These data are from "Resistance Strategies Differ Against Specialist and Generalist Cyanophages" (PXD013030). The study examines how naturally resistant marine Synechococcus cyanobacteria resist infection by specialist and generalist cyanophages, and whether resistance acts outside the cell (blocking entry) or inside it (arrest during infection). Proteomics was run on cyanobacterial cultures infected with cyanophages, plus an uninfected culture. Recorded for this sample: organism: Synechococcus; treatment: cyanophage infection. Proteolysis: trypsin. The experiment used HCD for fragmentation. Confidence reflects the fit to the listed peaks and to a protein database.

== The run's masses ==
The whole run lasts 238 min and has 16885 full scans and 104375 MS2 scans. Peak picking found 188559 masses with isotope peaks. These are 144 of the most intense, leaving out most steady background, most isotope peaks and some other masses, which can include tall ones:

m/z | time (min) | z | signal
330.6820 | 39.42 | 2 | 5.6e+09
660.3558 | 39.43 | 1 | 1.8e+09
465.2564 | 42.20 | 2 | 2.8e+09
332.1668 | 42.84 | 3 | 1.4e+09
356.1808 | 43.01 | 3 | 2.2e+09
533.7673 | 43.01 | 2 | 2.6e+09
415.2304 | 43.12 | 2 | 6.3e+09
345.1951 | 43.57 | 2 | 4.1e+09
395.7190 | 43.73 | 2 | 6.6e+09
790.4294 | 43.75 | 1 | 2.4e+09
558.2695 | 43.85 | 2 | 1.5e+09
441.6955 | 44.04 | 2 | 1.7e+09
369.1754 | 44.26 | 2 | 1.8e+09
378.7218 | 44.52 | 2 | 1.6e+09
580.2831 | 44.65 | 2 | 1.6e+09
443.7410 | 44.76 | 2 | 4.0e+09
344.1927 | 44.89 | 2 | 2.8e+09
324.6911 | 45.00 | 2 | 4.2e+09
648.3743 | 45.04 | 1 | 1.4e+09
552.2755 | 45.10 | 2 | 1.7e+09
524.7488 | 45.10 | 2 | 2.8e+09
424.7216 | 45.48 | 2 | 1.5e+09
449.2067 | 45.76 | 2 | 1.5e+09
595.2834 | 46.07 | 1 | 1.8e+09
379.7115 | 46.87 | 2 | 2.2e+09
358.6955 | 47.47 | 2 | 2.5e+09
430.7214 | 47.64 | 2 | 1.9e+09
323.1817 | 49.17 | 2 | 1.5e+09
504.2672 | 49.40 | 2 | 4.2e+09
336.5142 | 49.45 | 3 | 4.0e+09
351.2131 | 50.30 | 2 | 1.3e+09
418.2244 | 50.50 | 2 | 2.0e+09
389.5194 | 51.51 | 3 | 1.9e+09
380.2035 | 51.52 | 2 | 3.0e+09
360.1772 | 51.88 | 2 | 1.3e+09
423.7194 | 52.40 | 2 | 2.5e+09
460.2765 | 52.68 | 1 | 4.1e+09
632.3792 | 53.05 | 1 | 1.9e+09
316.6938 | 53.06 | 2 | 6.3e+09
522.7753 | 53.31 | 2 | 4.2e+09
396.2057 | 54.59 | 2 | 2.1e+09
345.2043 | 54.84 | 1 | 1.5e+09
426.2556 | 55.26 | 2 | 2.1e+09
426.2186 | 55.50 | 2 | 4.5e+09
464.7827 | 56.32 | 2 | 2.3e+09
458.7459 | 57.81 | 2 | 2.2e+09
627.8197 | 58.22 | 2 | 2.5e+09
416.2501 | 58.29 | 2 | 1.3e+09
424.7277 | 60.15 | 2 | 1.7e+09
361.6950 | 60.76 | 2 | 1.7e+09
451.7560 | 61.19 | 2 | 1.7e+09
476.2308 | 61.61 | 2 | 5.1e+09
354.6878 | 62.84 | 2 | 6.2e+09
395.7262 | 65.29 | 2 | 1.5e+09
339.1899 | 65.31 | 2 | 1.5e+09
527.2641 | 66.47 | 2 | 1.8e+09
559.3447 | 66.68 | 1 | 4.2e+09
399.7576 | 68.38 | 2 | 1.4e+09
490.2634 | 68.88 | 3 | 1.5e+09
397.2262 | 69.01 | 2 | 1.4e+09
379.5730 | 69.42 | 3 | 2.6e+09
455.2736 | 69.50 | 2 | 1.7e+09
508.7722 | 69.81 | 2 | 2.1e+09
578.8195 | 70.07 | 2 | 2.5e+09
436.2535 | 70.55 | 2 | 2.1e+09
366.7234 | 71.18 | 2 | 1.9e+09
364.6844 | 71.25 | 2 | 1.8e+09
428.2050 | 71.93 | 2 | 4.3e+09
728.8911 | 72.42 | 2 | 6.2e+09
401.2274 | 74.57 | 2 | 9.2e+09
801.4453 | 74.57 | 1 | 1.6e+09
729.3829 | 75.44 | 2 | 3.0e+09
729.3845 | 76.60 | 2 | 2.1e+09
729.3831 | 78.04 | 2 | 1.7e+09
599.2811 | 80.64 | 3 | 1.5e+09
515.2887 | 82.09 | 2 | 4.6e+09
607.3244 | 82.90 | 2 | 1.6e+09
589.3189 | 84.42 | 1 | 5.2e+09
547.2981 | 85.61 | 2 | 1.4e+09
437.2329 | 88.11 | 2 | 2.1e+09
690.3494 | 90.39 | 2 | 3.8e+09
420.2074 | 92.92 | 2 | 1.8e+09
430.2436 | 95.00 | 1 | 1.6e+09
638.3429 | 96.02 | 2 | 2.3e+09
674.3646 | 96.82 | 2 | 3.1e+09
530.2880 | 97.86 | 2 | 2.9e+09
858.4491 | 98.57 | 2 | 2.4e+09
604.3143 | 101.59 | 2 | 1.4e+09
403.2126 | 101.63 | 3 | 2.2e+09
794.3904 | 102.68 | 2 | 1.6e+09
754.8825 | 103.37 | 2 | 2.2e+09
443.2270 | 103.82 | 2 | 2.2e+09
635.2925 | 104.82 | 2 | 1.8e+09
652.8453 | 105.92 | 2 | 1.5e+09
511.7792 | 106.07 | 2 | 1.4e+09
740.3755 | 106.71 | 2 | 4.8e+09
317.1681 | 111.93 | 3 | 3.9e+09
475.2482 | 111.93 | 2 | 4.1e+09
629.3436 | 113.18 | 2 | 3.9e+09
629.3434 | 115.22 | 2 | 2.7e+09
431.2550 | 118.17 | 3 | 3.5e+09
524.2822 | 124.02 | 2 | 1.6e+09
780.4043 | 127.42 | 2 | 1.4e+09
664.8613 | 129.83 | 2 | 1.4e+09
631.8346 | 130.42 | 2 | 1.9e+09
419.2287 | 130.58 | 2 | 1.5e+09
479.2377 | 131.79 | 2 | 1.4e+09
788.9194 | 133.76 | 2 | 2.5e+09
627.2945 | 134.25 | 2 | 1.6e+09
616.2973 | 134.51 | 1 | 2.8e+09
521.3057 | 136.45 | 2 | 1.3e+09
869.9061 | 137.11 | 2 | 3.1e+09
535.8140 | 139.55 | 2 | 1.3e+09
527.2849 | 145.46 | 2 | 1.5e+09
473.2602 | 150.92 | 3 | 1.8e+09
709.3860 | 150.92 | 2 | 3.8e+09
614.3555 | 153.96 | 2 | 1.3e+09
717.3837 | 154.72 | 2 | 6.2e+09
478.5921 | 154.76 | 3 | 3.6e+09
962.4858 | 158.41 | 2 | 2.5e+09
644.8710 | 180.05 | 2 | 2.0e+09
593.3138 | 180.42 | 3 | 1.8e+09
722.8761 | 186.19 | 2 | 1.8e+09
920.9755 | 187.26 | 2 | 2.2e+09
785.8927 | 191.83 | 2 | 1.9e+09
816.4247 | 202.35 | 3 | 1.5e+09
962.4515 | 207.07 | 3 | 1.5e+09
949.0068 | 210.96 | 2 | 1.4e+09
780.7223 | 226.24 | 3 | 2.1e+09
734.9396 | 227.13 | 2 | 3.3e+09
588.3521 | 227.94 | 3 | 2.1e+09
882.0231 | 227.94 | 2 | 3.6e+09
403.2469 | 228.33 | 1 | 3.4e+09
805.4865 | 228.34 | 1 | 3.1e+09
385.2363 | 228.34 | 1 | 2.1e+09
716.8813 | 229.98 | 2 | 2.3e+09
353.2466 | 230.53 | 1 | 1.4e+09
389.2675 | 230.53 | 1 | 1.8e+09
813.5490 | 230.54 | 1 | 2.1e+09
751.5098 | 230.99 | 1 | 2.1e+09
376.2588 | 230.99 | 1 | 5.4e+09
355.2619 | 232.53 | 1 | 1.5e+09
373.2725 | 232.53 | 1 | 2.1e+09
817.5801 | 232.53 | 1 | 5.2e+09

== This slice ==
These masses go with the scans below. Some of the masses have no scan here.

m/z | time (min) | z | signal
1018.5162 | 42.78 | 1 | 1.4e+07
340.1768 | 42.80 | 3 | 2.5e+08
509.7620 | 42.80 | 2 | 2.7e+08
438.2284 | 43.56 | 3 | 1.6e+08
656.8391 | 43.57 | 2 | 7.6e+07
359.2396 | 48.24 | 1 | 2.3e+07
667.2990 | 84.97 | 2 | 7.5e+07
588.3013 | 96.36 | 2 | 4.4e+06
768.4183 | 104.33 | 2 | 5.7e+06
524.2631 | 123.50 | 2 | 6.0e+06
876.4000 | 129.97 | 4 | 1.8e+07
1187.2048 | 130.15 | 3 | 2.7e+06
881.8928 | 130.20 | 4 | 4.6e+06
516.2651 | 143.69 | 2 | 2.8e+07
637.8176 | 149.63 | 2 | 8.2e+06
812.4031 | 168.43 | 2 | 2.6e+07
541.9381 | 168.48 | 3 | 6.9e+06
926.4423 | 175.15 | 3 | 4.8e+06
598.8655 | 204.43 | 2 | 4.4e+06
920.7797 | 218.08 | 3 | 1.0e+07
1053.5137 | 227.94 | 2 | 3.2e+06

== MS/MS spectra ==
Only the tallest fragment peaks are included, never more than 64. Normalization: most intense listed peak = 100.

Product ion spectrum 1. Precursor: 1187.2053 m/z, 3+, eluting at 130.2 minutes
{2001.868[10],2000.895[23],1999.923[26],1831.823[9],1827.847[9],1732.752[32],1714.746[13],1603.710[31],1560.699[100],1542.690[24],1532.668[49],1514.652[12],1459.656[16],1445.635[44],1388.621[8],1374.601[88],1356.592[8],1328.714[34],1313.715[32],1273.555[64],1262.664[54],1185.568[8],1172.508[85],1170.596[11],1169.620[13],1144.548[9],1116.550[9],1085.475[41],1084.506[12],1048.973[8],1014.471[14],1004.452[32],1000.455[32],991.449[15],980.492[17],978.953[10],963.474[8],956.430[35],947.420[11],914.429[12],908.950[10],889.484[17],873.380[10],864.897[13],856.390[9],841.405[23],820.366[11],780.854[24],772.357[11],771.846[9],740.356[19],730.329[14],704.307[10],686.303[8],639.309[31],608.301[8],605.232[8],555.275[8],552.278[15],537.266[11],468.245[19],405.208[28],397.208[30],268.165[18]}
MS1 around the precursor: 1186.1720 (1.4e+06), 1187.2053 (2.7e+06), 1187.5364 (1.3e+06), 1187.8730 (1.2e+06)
Peak annotations: 405.21 = y3+ +TER; 552.28 = y4+ +F; 639.31 = y5+ +S; 740.36 = y6+ +T; 841.41 = y7+ +T; 956.43 = y8+ +D; 1085.48 = y9+ +E; 1172.51 = y10+ +S; 1273.56 = y11+ +T; 1374.60 = y12+ +T; 1445.64 = y13+ +A; 1532.67 = y14+ +S; 1603.71 = y15+ +A; 1732.75 = y16+ +E; 1831.82 = y17+ +V; 1999.92 = y19+ +PA; 1000.46 = y19++; 704.31 = b7+; 1004.45 = b9+ +K(cam)D; 1388.62 = b13+; 1459.66 = b14+ +A; 730.33 = b14++; 1560.70 = b15+ +T; 780.85 = b15++; 864.90 = b17++ +PA; 1827.85 = b18+ +V; 914.43 = b18++; 978.95 = b19++ +E; 1014.47 = b20++ +A; 1356.59 = y12-H2O+; 1514.65 = y14-H2O+; 1714.75 = y16-H2O+; 991.45 = y19-H2O++; 686.30 = b7-H2O+; 771.85 = b15-H2O++; 820.37 = b16-H2O++; 856.39 = b17-NH3++; 1048.97 = b21-H2O++; 1084.51 = b22-H2O++; 268.17 = PAV internal; 397.21 = PAVE internal; 468.25 = PAVEA internal; 555.28 = PAVEAS internal
Suggested sequence: SDATTEVK(cam)DPATDATPAVEASATTSEDTTSFTER
Certainty: 0.50
Other possibilities: SDATTEVKD(cam)PATDATPAVEASATTSEDTTSFTER [0.20]; other [0.30]
Same sequence; the site is what is uncertain.

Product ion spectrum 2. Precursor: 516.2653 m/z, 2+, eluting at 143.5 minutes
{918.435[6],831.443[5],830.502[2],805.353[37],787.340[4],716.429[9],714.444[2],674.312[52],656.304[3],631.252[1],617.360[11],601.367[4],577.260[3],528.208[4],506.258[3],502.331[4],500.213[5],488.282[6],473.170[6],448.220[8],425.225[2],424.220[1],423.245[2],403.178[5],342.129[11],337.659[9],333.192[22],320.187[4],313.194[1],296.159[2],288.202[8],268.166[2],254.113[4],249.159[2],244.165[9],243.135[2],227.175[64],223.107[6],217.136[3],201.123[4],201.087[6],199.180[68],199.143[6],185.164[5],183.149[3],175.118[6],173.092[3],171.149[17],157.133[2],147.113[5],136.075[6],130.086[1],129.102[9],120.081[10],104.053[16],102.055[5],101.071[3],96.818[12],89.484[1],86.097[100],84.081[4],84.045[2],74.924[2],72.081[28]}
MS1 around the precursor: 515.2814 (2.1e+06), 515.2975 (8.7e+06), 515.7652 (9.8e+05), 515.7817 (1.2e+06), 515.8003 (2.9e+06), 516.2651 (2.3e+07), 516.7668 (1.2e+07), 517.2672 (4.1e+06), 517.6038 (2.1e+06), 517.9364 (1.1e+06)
Peak annotations: 147.11 = y1+ +K; 333.19 = y2+ +W; 448.22 = y3+ +D; 577.26 = y4+ +E; 674.31 = y5+ +P; 337.66 = y5++; 805.35 = y6+ +M; 403.18 = y6++; 918.44 = y7+ +L; 227.18 = b2+ +LL; 129.10 = y1-H2O+; 130.09 = y1-NH3+; 656.30 = y5-H2O+; 787.34 = y6-H2O+; 199.18 = a2+; 342.13 = PED internal; 473.17 = MPED internal; 528.21 = PEDW internal; 84.05 = immonium E-H2O; 84.08 = immonium K-NH3; 86.10 = immonium L/I; 102.06 = immonium E; 104.05 = immonium M
Suggested sequence: LLMPEDWK
Certainty: 0.99

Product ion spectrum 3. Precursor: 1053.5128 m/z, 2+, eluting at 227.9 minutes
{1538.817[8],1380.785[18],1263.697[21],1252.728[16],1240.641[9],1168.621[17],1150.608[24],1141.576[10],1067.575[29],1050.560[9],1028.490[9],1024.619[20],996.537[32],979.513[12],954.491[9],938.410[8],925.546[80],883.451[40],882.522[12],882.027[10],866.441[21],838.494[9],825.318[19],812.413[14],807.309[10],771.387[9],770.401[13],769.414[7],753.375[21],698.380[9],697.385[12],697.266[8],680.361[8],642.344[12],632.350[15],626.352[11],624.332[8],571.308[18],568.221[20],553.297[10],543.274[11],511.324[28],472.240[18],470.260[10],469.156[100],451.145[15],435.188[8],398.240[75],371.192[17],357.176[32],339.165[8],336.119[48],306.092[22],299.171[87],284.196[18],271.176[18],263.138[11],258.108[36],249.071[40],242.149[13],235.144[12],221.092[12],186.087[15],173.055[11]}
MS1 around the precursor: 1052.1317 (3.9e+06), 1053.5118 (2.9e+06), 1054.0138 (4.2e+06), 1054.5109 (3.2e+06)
Peak annotations: 249.07 = y2+ +DD; 306.09 = y3+ +G; 469.16 = y4+ +Y; 568.22 = y5+ +V; 697.27 = y6+ +E; 825.32 = y7+ +Q; 938.41 = y8+ +I; 186.09 = b2+ +NA; 299.17 = b3+ +L; 398.24 = b4+ +V; 511.32 = b5+ +L; 697.39 = b7+ +GE; 812.41 = b8+ +D; 883.45 = b9+ +A; 996.54 = b10+ +L; 1067.58 = b11+ +A; 1168.62 = b12+ +T; 1538.82 = b15+ +IQE; 451.15 = y4-H2O+; 807.31 = y7-H2O+; 680.36 = b7-NH3+; 979.51 = b10-NH3+; 1150.61 = b12-H2O+; 1263.70 = b13-H2O+; 271.18 = a3+; 173.06 = GD internal; 221.09 = YG internal; 235.14 = VY-CO internal; 242.15 = IQ internal; 258.11 = QE internal; 263.14 = VY internal; 284.20 = ALV internal; 336.12 = YGD internal; 339.17 = QEV-H2O internal; 357.18 = QEV internal; 371.19 = IQE internal; 435.19 = VYGD internal; 470.26 = IQEV internal; 472.24 = TIQE internal
Suggested sequence: NALVLGEDALATIQEVYGDD
Certainty: 0.99

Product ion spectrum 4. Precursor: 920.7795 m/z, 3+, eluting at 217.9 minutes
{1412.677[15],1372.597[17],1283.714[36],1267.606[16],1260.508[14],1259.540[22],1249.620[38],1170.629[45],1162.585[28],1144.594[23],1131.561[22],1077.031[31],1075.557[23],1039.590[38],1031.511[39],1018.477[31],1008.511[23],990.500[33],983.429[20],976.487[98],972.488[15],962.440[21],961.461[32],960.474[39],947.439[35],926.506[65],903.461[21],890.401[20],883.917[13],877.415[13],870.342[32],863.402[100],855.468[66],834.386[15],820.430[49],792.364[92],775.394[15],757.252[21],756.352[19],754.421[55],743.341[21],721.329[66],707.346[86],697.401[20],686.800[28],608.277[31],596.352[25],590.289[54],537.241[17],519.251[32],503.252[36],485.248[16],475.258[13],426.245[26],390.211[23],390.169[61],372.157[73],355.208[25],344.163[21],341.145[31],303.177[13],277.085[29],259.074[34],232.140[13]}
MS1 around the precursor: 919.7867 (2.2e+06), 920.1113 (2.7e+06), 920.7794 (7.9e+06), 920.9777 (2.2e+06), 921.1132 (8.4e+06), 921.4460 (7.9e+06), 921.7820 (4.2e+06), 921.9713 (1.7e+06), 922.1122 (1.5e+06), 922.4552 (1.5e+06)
Peak annotations: 232.14 = y2+ +GR; 303.18 = y3+ +A; 390.21 = y4+ +S; 519.25 = y5+ +E; 590.29 = y6+ +A; 721.33 = y7+ +M; 792.36 = y8+ +A; 863.40 = y9+ +A; 976.49 = y10+ +L; 1075.56 = y11+ +V; 1162.59 = y12+ +S; 1249.62 = y13+ +S; 1412.68 = y14+ +Y; 1077.03 = y21++; 537.24 = b5+; 608.28 = b6+ +A; 707.35 = b7+ +V; 820.43 = b8+ +L; 1008.51 = b10+ +TS; 756.35 = b14++; 962.44 = y19-NH3++; 903.46 = b9-H2O+; 990.50 = b10-H2O+; 834.39 = b16-H2O++; 883.92 = b17-H2O++; 341.15 = PDQ internal
Suggested sequence: NHADVAVLTSPDQYSSVLAAMAESAGR
Certainty: 0.99

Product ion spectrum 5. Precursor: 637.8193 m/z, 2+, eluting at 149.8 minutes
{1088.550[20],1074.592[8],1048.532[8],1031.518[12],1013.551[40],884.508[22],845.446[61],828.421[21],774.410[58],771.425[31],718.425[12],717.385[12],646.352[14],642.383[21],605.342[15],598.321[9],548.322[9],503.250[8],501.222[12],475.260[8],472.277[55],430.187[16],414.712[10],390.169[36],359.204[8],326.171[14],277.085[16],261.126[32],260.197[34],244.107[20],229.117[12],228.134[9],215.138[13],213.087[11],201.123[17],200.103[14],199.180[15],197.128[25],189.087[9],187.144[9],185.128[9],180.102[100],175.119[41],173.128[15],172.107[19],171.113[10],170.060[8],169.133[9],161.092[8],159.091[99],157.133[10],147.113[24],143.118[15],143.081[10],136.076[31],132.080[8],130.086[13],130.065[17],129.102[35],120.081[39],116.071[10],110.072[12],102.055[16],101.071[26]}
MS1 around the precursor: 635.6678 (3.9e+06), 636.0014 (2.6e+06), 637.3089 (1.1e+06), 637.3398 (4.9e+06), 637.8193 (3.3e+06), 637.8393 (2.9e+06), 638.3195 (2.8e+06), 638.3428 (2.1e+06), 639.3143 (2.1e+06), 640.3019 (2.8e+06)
Peak annotations: 175.12 = y1+ +R; 646.35 = y5+; 717.39 = y6+ +A; 359.20 = y6++; 774.41 = y7+ +G; 845.45 = y8+ +A; 1031.52 = y9+ +W; 1088.55 = y10+ +G; 244.11 = b2+ +WG; 430.19 = b3+ +W; 501.22 = b4+ +A; 828.42 = y8-NH3+; 414.71 = y8-NH3++; 200.10 = AGA internal; 101.07 = immonium Q; 102.06 = immonium E; 159.09 = immonium W
Suggested sequence: WGWAGATEQLR
Certainty: 0.99
Probable co-eluting peptide: IM(ox)EIEGLPDLK [z=2] - 147.11 = y1+; 260.20 = y2+; 261.13 = b2+; 390.17 = b3+; 472.28 = y4+; 503.25 = b4+; 642.38 = y6+; 771.43 = y7+; 884.51 = y8+; 1013.55 = y9+

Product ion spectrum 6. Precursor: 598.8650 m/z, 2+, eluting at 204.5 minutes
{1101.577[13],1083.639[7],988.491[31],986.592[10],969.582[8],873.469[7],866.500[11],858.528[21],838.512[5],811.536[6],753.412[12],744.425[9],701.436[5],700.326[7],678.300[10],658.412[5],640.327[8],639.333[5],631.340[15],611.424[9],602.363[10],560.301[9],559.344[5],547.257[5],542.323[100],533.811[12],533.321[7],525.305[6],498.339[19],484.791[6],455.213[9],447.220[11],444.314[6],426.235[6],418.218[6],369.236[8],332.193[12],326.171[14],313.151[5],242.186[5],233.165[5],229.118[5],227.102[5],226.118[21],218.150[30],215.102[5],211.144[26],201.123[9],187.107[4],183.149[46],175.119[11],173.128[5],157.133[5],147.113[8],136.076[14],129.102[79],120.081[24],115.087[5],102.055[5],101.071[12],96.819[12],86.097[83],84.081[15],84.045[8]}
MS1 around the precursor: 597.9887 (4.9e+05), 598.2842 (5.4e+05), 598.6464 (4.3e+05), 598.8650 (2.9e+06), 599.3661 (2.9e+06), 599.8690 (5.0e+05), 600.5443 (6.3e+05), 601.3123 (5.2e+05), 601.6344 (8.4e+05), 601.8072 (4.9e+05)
Peak annotations: 218.15 = y2+ +KA; 444.31 = y4+ +LL; 559.34 = y5+ +D; 658.41 = y6+ +V; 858.53 = y8+ +SL; 986.59 = y9+ +Q; 1083.64 = y10+ +P; 542.32 = y10++; 211.14 = b2+ +IP; 426.24 = b4+ +QS; 753.41 = b7+ +LVD; 866.50 = b8+ +L; 201.12 = y2-NH3+; 484.79 = y9-H2O++; 533.32 = y10-H2O++; 533.81 = y10-NH3++; 183.15 = a2+; 187.11 = VD-CO internal; 215.10 = VD internal; 226.12 = PQ internal; 229.12 = DL internal; 242.19 = LK internal; 313.15 = PQS internal; 525.31 = PQSLV internal; 640.33 = PQSLVD internal; 84.05 = immonium Q-NH3; 84.08 = immonium K-NH3; 86.10 = immonium L/I; 101.07 = immonium Q
Suggested sequence: IPQSLVDLLKA
Certainty: 0.99

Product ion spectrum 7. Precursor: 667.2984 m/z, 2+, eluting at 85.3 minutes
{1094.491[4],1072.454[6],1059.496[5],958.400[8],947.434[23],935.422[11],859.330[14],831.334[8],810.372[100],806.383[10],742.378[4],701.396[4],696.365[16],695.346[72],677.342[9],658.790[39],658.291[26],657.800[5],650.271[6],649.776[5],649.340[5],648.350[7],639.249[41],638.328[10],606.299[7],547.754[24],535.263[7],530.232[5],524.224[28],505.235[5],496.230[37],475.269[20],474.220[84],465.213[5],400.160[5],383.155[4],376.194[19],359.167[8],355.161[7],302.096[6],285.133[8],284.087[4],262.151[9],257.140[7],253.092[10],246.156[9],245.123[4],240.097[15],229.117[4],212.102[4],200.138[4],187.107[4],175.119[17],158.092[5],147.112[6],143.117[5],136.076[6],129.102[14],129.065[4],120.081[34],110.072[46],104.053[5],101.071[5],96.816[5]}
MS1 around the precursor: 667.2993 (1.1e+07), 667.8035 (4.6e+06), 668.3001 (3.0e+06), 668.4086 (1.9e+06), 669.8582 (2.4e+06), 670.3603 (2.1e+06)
Peak annotations: 175.12 = y1+ +R; 262.15 = y2+ +S; 376.19 = y3+ +N; 475.27 = y4+ +V; 638.33 = y5+ +Y; 695.35 = y6+ +G; 810.37 = y7+ +D; 947.43 = y8+ +H; 474.22 = y8++; 1094.49 = y9+ +F; 547.75 = y9++; 240.10 = b2+ +(pyro)-QQ; 524.22 = b4+ +FH; 639.25 = b5+ +D; 859.33 = b7+ +GY; 958.40 = b8+ +V; 1072.45 = b9+ +N; 158.09 = y1-NH3+; 245.12 = y2-NH3+; 677.34 = y6-H2O+; 465.21 = y8-H2O++; 212.10 = a2+; 359.17 = a3+; 496.23 = a4+; 658.29 = prec-H2O++; 658.79 = prec-NH3++; 253.09 = HD internal; 257.14 = FH-CO internal; 285.13 = FH internal; 400.16 = FHD internal; 101.07 = immonium Q; 110.07 = immonium H; 120.08 = immonium F; 136.08 = immonium Y
Suggested sequence: (pyro)-QQFHDGYVNSR
Certainty: 0.99

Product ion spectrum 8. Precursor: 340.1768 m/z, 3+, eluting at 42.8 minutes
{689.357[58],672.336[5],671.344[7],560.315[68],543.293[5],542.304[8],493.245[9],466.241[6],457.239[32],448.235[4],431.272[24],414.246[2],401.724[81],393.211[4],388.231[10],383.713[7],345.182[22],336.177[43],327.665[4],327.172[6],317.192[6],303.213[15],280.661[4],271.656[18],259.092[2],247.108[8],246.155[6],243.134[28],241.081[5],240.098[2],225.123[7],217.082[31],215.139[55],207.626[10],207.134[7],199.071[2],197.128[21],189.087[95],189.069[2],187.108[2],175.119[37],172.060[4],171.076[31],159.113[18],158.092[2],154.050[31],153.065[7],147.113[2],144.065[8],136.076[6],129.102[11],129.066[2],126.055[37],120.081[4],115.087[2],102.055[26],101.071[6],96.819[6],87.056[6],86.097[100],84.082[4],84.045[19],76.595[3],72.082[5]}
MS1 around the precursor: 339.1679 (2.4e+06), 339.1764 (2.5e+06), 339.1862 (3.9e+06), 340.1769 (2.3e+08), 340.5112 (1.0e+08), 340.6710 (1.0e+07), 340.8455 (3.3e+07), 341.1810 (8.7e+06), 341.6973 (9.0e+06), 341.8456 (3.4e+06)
Peak annotations: 175.12 = y1+ +R; 303.21 = y2+ +K; 431.27 = y3+ +Q; 560.32 = y4+ +E; 280.66 = y4++; 689.36 = y5+ +E; 345.18 = y5++; 401.72 = y6++ +L; 466.24 = y7++ +E; 217.08 = b2+ +SE; 158.09 = y1-NH3+; 414.25 = y3-NH3+; 207.63 = y3-NH3++; 542.30 = y4-H2O+; 543.29 = y4-NH3+; 271.66 = y4-H2O++; 671.34 = y5-H2O+; 672.34 = y5-NH3+; 336.18 = y5-H2O++; 393.21 = y6-NH3++; 457.24 = y7-H2O++; 199.07 = b2-H2O+; 189.09 = a2+; 215.14 = EL-CO internal; 225.12 = EL-H2O internal; 241.08 = EE-H2O internal; 243.13 = EL internal; 259.09 = EE internal; 84.05 = immonium E-H2O; 84.08 = immonium K-NH3; 86.10 = immonium L/I; 101.07 = immonium Q; 102.06 = immonium E
Suggested sequence: SELEEQKR
Certainty: 0.99

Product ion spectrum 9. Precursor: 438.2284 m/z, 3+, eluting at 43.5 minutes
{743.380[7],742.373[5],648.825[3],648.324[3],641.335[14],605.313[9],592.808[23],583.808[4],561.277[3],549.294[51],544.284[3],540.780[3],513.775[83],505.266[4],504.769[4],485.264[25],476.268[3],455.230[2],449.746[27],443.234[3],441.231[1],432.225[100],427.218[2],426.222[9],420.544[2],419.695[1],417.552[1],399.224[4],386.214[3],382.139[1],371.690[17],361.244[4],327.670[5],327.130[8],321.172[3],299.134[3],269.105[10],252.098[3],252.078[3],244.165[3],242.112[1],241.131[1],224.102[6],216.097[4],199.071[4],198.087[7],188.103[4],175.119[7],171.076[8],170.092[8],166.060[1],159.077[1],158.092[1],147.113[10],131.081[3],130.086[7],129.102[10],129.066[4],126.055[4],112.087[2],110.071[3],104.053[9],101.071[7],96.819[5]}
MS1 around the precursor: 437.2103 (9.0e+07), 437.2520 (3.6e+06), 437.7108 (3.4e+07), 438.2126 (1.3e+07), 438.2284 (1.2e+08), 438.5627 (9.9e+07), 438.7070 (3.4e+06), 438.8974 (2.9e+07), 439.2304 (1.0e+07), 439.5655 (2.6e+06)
Peak annotations: 175.12 = y1+ +R; 386.21 = y3+ +PN; 443.23 = y4+ +G; 544.28 = y5+ +T; 641.34 = y6+ +P; 321.17 = y6++; 399.22 = y7++ +R; 449.75 = y8++ +T; 485.26 = y9++ +A; 513.78 = y10++ +G; 549.29 = y11++ +A; 592.81 = y12++ +S; 216.10 = b2+ +QS; 158.09 = y1-NH3+; 441.23 = y8-NH3++; 504.77 = y10-H2O++; 505.27 = y10-NH3++; 540.78 = y11-NH3++; 583.81 = y12-H2O++; 198.09 = b2-H2O+; 199.07 = b2-NH3+; 327.13 = b4-NH3+; 327.67 = b7-H2O++; 455.23 = b10-H2O++; 101.07 = a1+; 188.10 = a2+; 432.23 = prec-H2O+++; 129.07 = AG internal; 131.08 = SA-CO internal; 159.08 = SA internal; 112.09 = immonium R-NH3
Suggested sequence: QSAGATRPTGPNR
Certainty: 0.99
Probable co-eluting peptide: MHEDTLK [z=2] - 147.11 = y1+; 269.11 = b2+; 361.24 = y3+; 476.27 = y4+; 605.31 = y5+; 742.37 = y6+

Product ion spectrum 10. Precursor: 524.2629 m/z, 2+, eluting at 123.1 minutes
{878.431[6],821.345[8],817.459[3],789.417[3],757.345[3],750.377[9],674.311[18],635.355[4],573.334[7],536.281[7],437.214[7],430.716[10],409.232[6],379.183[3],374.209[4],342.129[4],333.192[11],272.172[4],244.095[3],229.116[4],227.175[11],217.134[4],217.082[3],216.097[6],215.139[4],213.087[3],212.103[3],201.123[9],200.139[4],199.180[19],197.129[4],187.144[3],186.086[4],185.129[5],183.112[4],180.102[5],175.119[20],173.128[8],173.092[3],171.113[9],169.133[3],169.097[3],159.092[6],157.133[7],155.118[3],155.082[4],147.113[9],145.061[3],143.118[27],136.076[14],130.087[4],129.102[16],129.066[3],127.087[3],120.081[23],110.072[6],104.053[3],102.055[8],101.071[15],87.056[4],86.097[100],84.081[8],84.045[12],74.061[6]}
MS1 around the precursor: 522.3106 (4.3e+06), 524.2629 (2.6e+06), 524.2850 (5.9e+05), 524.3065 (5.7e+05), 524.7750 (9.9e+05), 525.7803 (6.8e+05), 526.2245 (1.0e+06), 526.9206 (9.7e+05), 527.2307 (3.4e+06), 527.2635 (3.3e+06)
Relative to scan 2, the neutral mass is about 16.00 Da heavier. Shared peaks include that scan's b2+, y1+, y2+ and y5+. Moved by the same mass: that scan's y6+ to 821.35.
Peak annotations: 147.11 = y1+ +K; 333.19 = y2+ +W; 674.31 = y5+ +PED; 821.35 = y6+ +M(ox); 227.18 = b2+ +LL; 374.21 = b3+ +M(ox); 129.10 = y1-H2O+; 130.09 = y1-NH3+; 757.35 = y6-CH4SO+; 199.18 = a2+; 342.13 = PED internal; 84.05 = immonium E-H2O; 84.08 = immonium K-NH3; 86.10 = immonium L/I; 102.06 = immonium E; 104.05 = immonium M; 159.09 = immonium W
Suggested sequence: LLM(ox)PEDWK
Certainty: 0.95

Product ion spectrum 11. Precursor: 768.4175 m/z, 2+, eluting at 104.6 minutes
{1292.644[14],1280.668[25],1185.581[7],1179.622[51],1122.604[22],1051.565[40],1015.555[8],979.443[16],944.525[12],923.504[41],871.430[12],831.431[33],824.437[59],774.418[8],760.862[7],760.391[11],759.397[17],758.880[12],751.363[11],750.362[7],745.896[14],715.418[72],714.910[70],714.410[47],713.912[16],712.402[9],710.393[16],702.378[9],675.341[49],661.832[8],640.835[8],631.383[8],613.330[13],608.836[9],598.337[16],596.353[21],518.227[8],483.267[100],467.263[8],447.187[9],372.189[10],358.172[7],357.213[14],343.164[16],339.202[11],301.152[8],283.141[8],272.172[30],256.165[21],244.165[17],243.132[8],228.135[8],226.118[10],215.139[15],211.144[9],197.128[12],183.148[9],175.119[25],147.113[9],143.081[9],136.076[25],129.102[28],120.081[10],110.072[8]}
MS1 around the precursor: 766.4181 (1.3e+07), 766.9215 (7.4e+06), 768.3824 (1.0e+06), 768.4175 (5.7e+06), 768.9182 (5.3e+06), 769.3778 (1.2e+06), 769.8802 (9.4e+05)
Peak annotations: 175.12 = y1+ +R; 272.17 = y2+ +P; 483.27 = y4+ +PN; 596.35 = y5+ +L; 710.39 = y6+ +N; 824.44 = y7+ +N; 923.50 = y8+ +V; 1051.57 = y9+ +Q; 1122.60 = y10+ +A; 1179.62 = y11+ +G; 1280.67 = y12+ +T; 640.84 = y12++; 143.08 = b2+ +AA; 256.17 = b3+ +L; 357.21 = b4+ +T; 613.33 = b7+ +GAQ; 712.40 = b8+ +V; 339.20 = b4-H2O+; 467.26 = b6-H2O+; 183.15 = LP-CO internal; 197.13 = LT-H2O internal; 211.14 = LP internal; 215.14 = LT internal; 228.14 = QV internal; 358.17 = TGAQ internal
Suggested sequence: AALTGAQVNNLPNPR
Certainty: 0.99

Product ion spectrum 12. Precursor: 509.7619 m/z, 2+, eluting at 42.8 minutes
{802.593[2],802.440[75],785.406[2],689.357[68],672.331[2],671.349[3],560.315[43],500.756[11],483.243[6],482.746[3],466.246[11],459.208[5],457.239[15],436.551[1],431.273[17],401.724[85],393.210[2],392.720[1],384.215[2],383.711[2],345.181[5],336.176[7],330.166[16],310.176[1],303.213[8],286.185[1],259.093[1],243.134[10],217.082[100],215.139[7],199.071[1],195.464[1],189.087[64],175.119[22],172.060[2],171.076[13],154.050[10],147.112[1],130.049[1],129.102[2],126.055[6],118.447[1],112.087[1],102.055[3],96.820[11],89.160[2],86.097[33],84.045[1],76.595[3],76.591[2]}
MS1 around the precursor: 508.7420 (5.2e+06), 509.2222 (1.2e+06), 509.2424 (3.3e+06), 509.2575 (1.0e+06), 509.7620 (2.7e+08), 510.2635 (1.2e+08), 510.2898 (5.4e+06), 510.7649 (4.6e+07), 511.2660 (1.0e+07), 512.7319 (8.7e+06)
Same neutral mass as scan 8, at another charge and at about the same time. The peaks in common include that scan's y1+, y2+, y3+, y4+, y5+, y5++, y6++ and y7++.
Peak annotations: 175.12 = y1+ +R; 303.21 = y2+ +K; 431.27 = y3+ +Q; 560.32 = y4+ +E; 689.36 = y5+ +E; 345.18 = y5++; 802.44 = y6+ +L; 401.72 = y6++; 466.25 = y7++ +E; 217.08 = b2+ +SE; 330.17 = b3+ +L; 459.21 = b4+ +E; 286.19 = y2-NH3+; 671.35 = y5-H2O+; 672.33 = y5-NH3+; 336.18 = y5-H2O++; 392.72 = y6-H2O++; 393.21 = y6-NH3++; 457.24 = y7-H2O++; 199.07 = b2-H2O+; 189.09 = a2+; 500.76 = prec-H2O++; 215.14 = EL-CO internal; 243.13 = EL internal; 259.09 = EE internal; 84.05 = immonium E-H2O; 86.10 = immonium L/I; 102.06 = immonium E; 112.09 = immonium R-NH3
Suggested sequence: SELEEQKR
Certainty: 0.99

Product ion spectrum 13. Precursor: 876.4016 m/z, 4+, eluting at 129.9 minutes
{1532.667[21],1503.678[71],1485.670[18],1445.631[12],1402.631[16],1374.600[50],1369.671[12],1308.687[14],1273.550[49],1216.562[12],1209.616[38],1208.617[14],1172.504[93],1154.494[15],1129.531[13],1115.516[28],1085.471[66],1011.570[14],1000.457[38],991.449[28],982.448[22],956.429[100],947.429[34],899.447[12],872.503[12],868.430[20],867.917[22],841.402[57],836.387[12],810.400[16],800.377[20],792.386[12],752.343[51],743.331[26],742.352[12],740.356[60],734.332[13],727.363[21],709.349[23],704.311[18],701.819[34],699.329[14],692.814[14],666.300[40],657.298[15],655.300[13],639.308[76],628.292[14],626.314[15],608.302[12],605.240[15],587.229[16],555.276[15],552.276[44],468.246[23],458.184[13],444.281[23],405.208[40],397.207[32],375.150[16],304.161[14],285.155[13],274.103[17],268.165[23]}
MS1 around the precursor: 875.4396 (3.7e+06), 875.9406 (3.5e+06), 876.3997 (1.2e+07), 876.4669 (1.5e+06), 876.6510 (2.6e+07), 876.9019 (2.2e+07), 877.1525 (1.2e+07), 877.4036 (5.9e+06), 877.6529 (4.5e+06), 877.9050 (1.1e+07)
Peak annotations: 304.16 = y2+ +ER; 405.21 = y3+ +T; 552.28 = y4+ +F; 639.31 = y5+ +S; 740.36 = y6+ +T; 841.40 = y7+ +T; 956.43 = y8+ +D; 1085.47 = y9+ +E; 1172.50 = y10+ +S; 1273.55 = y11+ +T; 1374.60 = y12+ +T; 1445.63 = y13+ +A; 1532.67 = y14+ +S; 1000.46 = y19++; 274.10 = b3+ +SDA; 375.15 = b4+ +T; 605.24 = b6+ +TE; 704.31 = b7+ +V; 947.43 = b9+ +KD; 1115.52 = b11+ +PA; 1216.56 = b12+ +T; 666.30 = b13++ +D; 1402.63 = b14+ +A; 701.82 = b14++; 1503.68 = b15+ +T; 752.34 = b15++; 836.39 = b17++ +PA; 1154.49 = y10-H2O+; 991.45 = y19-H2O++; 458.18 = b5-H2O+; 587.23 = b6-H2O+; 657.30 = b13-H2O++; 692.81 = b14-H2O++; 1485.67 = b15-H2O+; 743.33 = b15-H2O++; 268.17 = PAV internal; 397.21 = PAVE internal; 468.25 = PAVEA internal; 555.28 = PAVEAS internal
Suggested sequence: SDATTEVKDPATDATPAVEASATTSEDTTSFTER
Certainty: 0.99

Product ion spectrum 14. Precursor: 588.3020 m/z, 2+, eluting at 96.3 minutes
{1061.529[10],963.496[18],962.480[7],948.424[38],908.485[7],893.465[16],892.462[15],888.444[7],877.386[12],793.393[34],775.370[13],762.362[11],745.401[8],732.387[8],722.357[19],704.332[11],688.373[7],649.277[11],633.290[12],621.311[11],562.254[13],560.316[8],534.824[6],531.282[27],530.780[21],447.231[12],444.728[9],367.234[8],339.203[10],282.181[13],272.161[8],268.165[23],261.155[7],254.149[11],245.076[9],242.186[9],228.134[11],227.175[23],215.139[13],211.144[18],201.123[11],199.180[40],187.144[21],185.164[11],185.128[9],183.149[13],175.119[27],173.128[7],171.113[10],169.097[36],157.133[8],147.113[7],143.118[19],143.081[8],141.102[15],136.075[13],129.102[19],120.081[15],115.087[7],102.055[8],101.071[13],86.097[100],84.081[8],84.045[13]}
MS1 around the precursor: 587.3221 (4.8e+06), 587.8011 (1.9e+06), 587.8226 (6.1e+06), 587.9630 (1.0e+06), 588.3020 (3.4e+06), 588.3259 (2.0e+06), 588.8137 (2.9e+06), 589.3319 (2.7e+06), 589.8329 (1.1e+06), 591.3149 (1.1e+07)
Peak annotations: 175.12 = y1+ +R; 649.28 = y5+; 762.36 = y6+ +L; 877.39 = y7+ +D; 948.42 = y8+ +A; 227.18 = b2+ +IL; 199.18 = a2+; 84.05 = immonium E-H2O; 86.10 = immonium L/I; 102.06 = immonium E
Suggested sequence: ILADLSEEER with an M+1 precursor
Certainty: 0.99

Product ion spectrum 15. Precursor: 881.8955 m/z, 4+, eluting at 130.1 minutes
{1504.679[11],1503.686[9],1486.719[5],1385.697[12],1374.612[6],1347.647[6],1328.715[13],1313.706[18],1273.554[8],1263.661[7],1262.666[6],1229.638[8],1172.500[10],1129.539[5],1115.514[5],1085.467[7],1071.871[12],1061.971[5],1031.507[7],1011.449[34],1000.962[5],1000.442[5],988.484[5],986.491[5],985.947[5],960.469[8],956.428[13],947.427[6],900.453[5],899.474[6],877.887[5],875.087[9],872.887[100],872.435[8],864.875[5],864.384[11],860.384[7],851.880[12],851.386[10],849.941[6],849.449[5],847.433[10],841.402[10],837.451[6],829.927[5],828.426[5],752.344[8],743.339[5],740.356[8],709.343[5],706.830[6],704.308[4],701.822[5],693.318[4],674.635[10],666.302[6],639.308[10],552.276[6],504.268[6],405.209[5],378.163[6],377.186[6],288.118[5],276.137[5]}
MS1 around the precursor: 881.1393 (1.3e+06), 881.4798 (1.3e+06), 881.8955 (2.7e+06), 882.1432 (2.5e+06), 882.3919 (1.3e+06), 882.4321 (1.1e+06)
Relative to scan 13, the neutral mass is about 21.98 Da heavier. Shared peaks include that scan's y5+, y6+, y7+, y8+, y9+, y10+, y11+ and y12+. Moved by the same mass, divided by the ion's charge: scan 13's y19++ to 1011.45.
Peak annotations: 405.21 = y3+ +TER; 552.28 = y4+ +F; 639.31 = y5+ +S; 740.36 = y6+ +T; 841.40 = y7+ +T; 956.43 = y8+ +D; 1085.47 = y9+ +E; 1172.50 = y10+ +S; 1273.55 = y11+ +T; 1374.61 = y12+ +T; 1011.45 = y19++; 1061.97 = y20++ +T; 704.31 = b7+; 947.43 = b9+ +KD; 1115.51 = b11+ +PA; 666.30 = b13++ +TD; 701.82 = b14++ +A; 1503.69 = b15+ +T; 752.34 = b15++; 743.34 = b15-H2O++; 288.12 = DAT internal; 378.16 = FTE internal; 1504.68 = b15+ isotope
Suggested sequence: SDATTEVKDPATDATPAVEASATTSEDTTSFTER + a sodium ion in place of a proton (+21.982 Da) (site open)
Certainty: 0.90

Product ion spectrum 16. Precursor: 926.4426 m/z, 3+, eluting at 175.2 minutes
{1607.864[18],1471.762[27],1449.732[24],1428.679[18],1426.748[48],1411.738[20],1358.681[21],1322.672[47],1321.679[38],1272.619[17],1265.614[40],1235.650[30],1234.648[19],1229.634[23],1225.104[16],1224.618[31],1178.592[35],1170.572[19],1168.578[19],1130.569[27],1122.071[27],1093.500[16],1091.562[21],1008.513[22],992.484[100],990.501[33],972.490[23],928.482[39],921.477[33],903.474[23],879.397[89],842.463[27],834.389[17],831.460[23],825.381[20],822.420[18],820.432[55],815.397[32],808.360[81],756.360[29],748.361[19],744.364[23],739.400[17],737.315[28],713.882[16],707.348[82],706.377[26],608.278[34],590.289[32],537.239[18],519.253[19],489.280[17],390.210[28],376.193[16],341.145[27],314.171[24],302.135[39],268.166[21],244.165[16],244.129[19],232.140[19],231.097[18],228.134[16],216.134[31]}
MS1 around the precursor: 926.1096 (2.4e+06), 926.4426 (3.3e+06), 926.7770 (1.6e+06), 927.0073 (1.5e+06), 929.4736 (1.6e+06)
Peak annotations: 232.14 = y2+ +GR; 390.21 = y4+ +SA; 519.25 = y5+ +E; 590.29 = y6+ +A; 808.36 = y8+ +AM(ox); 879.40 = y9+ +A; 992.48 = y10+ +L; 1178.59 = y12+ +SV; 1265.61 = y13+ +S; 1428.68 = y14+ +Y; 537.24 = b5+; 608.28 = b6+ +A; 707.35 = b7+ +V; 820.43 = b8+ +L; 921.48 = b9+ +T; 1008.51 = b10+ +S; 756.36 = b14++; 744.36 = y8-CH4SO+; 815.40 = y9-CH4SO+; 928.48 = y10-CH4SO+; 903.47 = b9-H2O+; 990.50 = b10-H2O+; 834.39 = b16-H2O++; 341.15 = PDQ internal
Suggested sequence: NHADVAVLTSPDQYSSVLAAM(ox)AESAGR with an M+1 precursor
Certainty: 0.98

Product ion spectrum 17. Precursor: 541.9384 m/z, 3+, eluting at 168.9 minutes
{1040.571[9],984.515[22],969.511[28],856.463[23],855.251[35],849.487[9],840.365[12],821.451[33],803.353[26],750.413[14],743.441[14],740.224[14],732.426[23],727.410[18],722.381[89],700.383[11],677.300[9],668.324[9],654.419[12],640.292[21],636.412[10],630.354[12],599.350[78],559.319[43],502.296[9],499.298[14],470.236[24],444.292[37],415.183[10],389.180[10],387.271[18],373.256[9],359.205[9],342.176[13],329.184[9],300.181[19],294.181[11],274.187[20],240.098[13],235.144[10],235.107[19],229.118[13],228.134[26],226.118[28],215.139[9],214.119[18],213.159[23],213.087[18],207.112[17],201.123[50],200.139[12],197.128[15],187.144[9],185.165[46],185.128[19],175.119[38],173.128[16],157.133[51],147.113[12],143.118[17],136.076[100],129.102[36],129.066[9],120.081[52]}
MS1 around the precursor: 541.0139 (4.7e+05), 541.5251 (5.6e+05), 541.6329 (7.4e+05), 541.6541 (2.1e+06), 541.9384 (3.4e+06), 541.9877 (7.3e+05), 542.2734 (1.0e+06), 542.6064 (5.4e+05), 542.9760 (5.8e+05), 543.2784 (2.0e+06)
Peak annotations: 175.12 = y1+ +R; 274.19 = y2+ +V; 373.26 = y3+ +V; 444.29 = y4+ +A; 559.32 = y5+ +D; 722.38 = y6+ +Y; 821.45 = y7+ +V; 984.52 = y8+ +Y; 185.13 = b2+ +AI; 415.18 = b4+ +DD; 640.29 = b6+ +PQ; 803.35 = b7+ +Y; 157.13 = a2+; 389.18 = PQY internal; 136.08 = immonium Y
Suggested sequence: AIDDPQYVYDAVVR
Certainty: 0.99

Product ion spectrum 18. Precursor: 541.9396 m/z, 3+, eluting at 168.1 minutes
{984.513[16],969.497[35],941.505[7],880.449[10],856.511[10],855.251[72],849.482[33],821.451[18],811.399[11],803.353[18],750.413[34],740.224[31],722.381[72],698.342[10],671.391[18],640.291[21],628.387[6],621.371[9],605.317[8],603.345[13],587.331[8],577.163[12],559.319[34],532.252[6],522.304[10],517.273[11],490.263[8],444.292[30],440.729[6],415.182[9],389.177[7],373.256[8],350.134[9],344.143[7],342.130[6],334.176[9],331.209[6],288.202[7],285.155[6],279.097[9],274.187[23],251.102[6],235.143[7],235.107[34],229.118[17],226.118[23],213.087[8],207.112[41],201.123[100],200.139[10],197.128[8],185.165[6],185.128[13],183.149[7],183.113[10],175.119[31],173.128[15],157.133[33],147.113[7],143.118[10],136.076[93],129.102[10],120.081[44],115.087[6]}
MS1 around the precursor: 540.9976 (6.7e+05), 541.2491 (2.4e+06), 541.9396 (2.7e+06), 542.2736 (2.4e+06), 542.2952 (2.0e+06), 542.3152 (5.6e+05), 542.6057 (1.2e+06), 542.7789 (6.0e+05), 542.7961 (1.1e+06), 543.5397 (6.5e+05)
The same precursor as scan 17. Shared peaks include scan 17's y1+, y2+, y3+, y4+, y5+, y6+, y7+ and y8+.
Peak annotations: 175.12 = y1+ +R; 274.19 = y2+ +V; 373.26 = y3+ +V; 444.29 = y4+ +A; 559.32 = y5+ +D; 722.38 = y6+ +Y; 821.45 = y7+ +V; 984.51 = y8+ +Y; 605.32 = y10++ +PQ; 185.13 = b2+ +AI; 415.18 = b4+ +DD; 640.29 = b6+ +PQ; 803.35 = b7+ +Y; 157.13 = a2+; 344.14 = IDD internal; 136.08 = immonium Y
Suggested sequence: AIDDPQYVYDAVVR
Certainty: 0.99
Probable co-eluting peptide: YADLVAYLR [z=2] - 235.11 = b2+; 288.20 = y2+; 350.13 = b3+; 522.30 = y4+; 621.37 = y5+; 849.48 = y7+

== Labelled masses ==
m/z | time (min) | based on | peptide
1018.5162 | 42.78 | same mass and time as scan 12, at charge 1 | SELEEQKR
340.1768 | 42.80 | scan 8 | SELEEQKR
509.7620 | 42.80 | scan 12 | SELEEQKR
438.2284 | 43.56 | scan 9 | QSAGATRPTGPNR
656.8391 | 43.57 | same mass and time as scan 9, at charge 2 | QSAGATRPTGPNR
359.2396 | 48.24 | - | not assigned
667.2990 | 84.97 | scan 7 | (pyro)-QQFHDGYVNSR
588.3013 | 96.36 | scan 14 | ILADLSEEER with an M+1 precursor
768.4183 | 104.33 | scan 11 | AALTGAQVNNLPNPR
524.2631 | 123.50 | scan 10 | LLM(ox)PEDWK
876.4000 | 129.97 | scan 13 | SDATTEVKDPATDATPAVEASATTSEDTTSFTER
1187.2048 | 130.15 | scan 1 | SDATTEVK(cam)DPATDATPAVEASATTSEDTTSFTER (only a guess)
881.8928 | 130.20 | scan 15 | SDATTEVKDPATDATPAVEASATTSEDTTSFTER plus a sodium ion in place of a proton (+21.982 Da), site not determined
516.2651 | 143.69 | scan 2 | LLMPEDWK
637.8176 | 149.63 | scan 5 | WGWAGATEQLR
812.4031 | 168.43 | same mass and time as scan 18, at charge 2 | AIDDPQYVYDAVVR
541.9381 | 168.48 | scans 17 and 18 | AIDDPQYVYDAVVR
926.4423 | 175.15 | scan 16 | NHADVAVLTSPDQYSSVLAAM(ox)AESAGR with an M+1 precursor
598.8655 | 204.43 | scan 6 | IPQSLVDLLKA
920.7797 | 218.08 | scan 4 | NHADVAVLTSPDQYSSVLAAMAESAGR
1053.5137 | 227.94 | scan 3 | NALVLGEDALATIQEVYGDD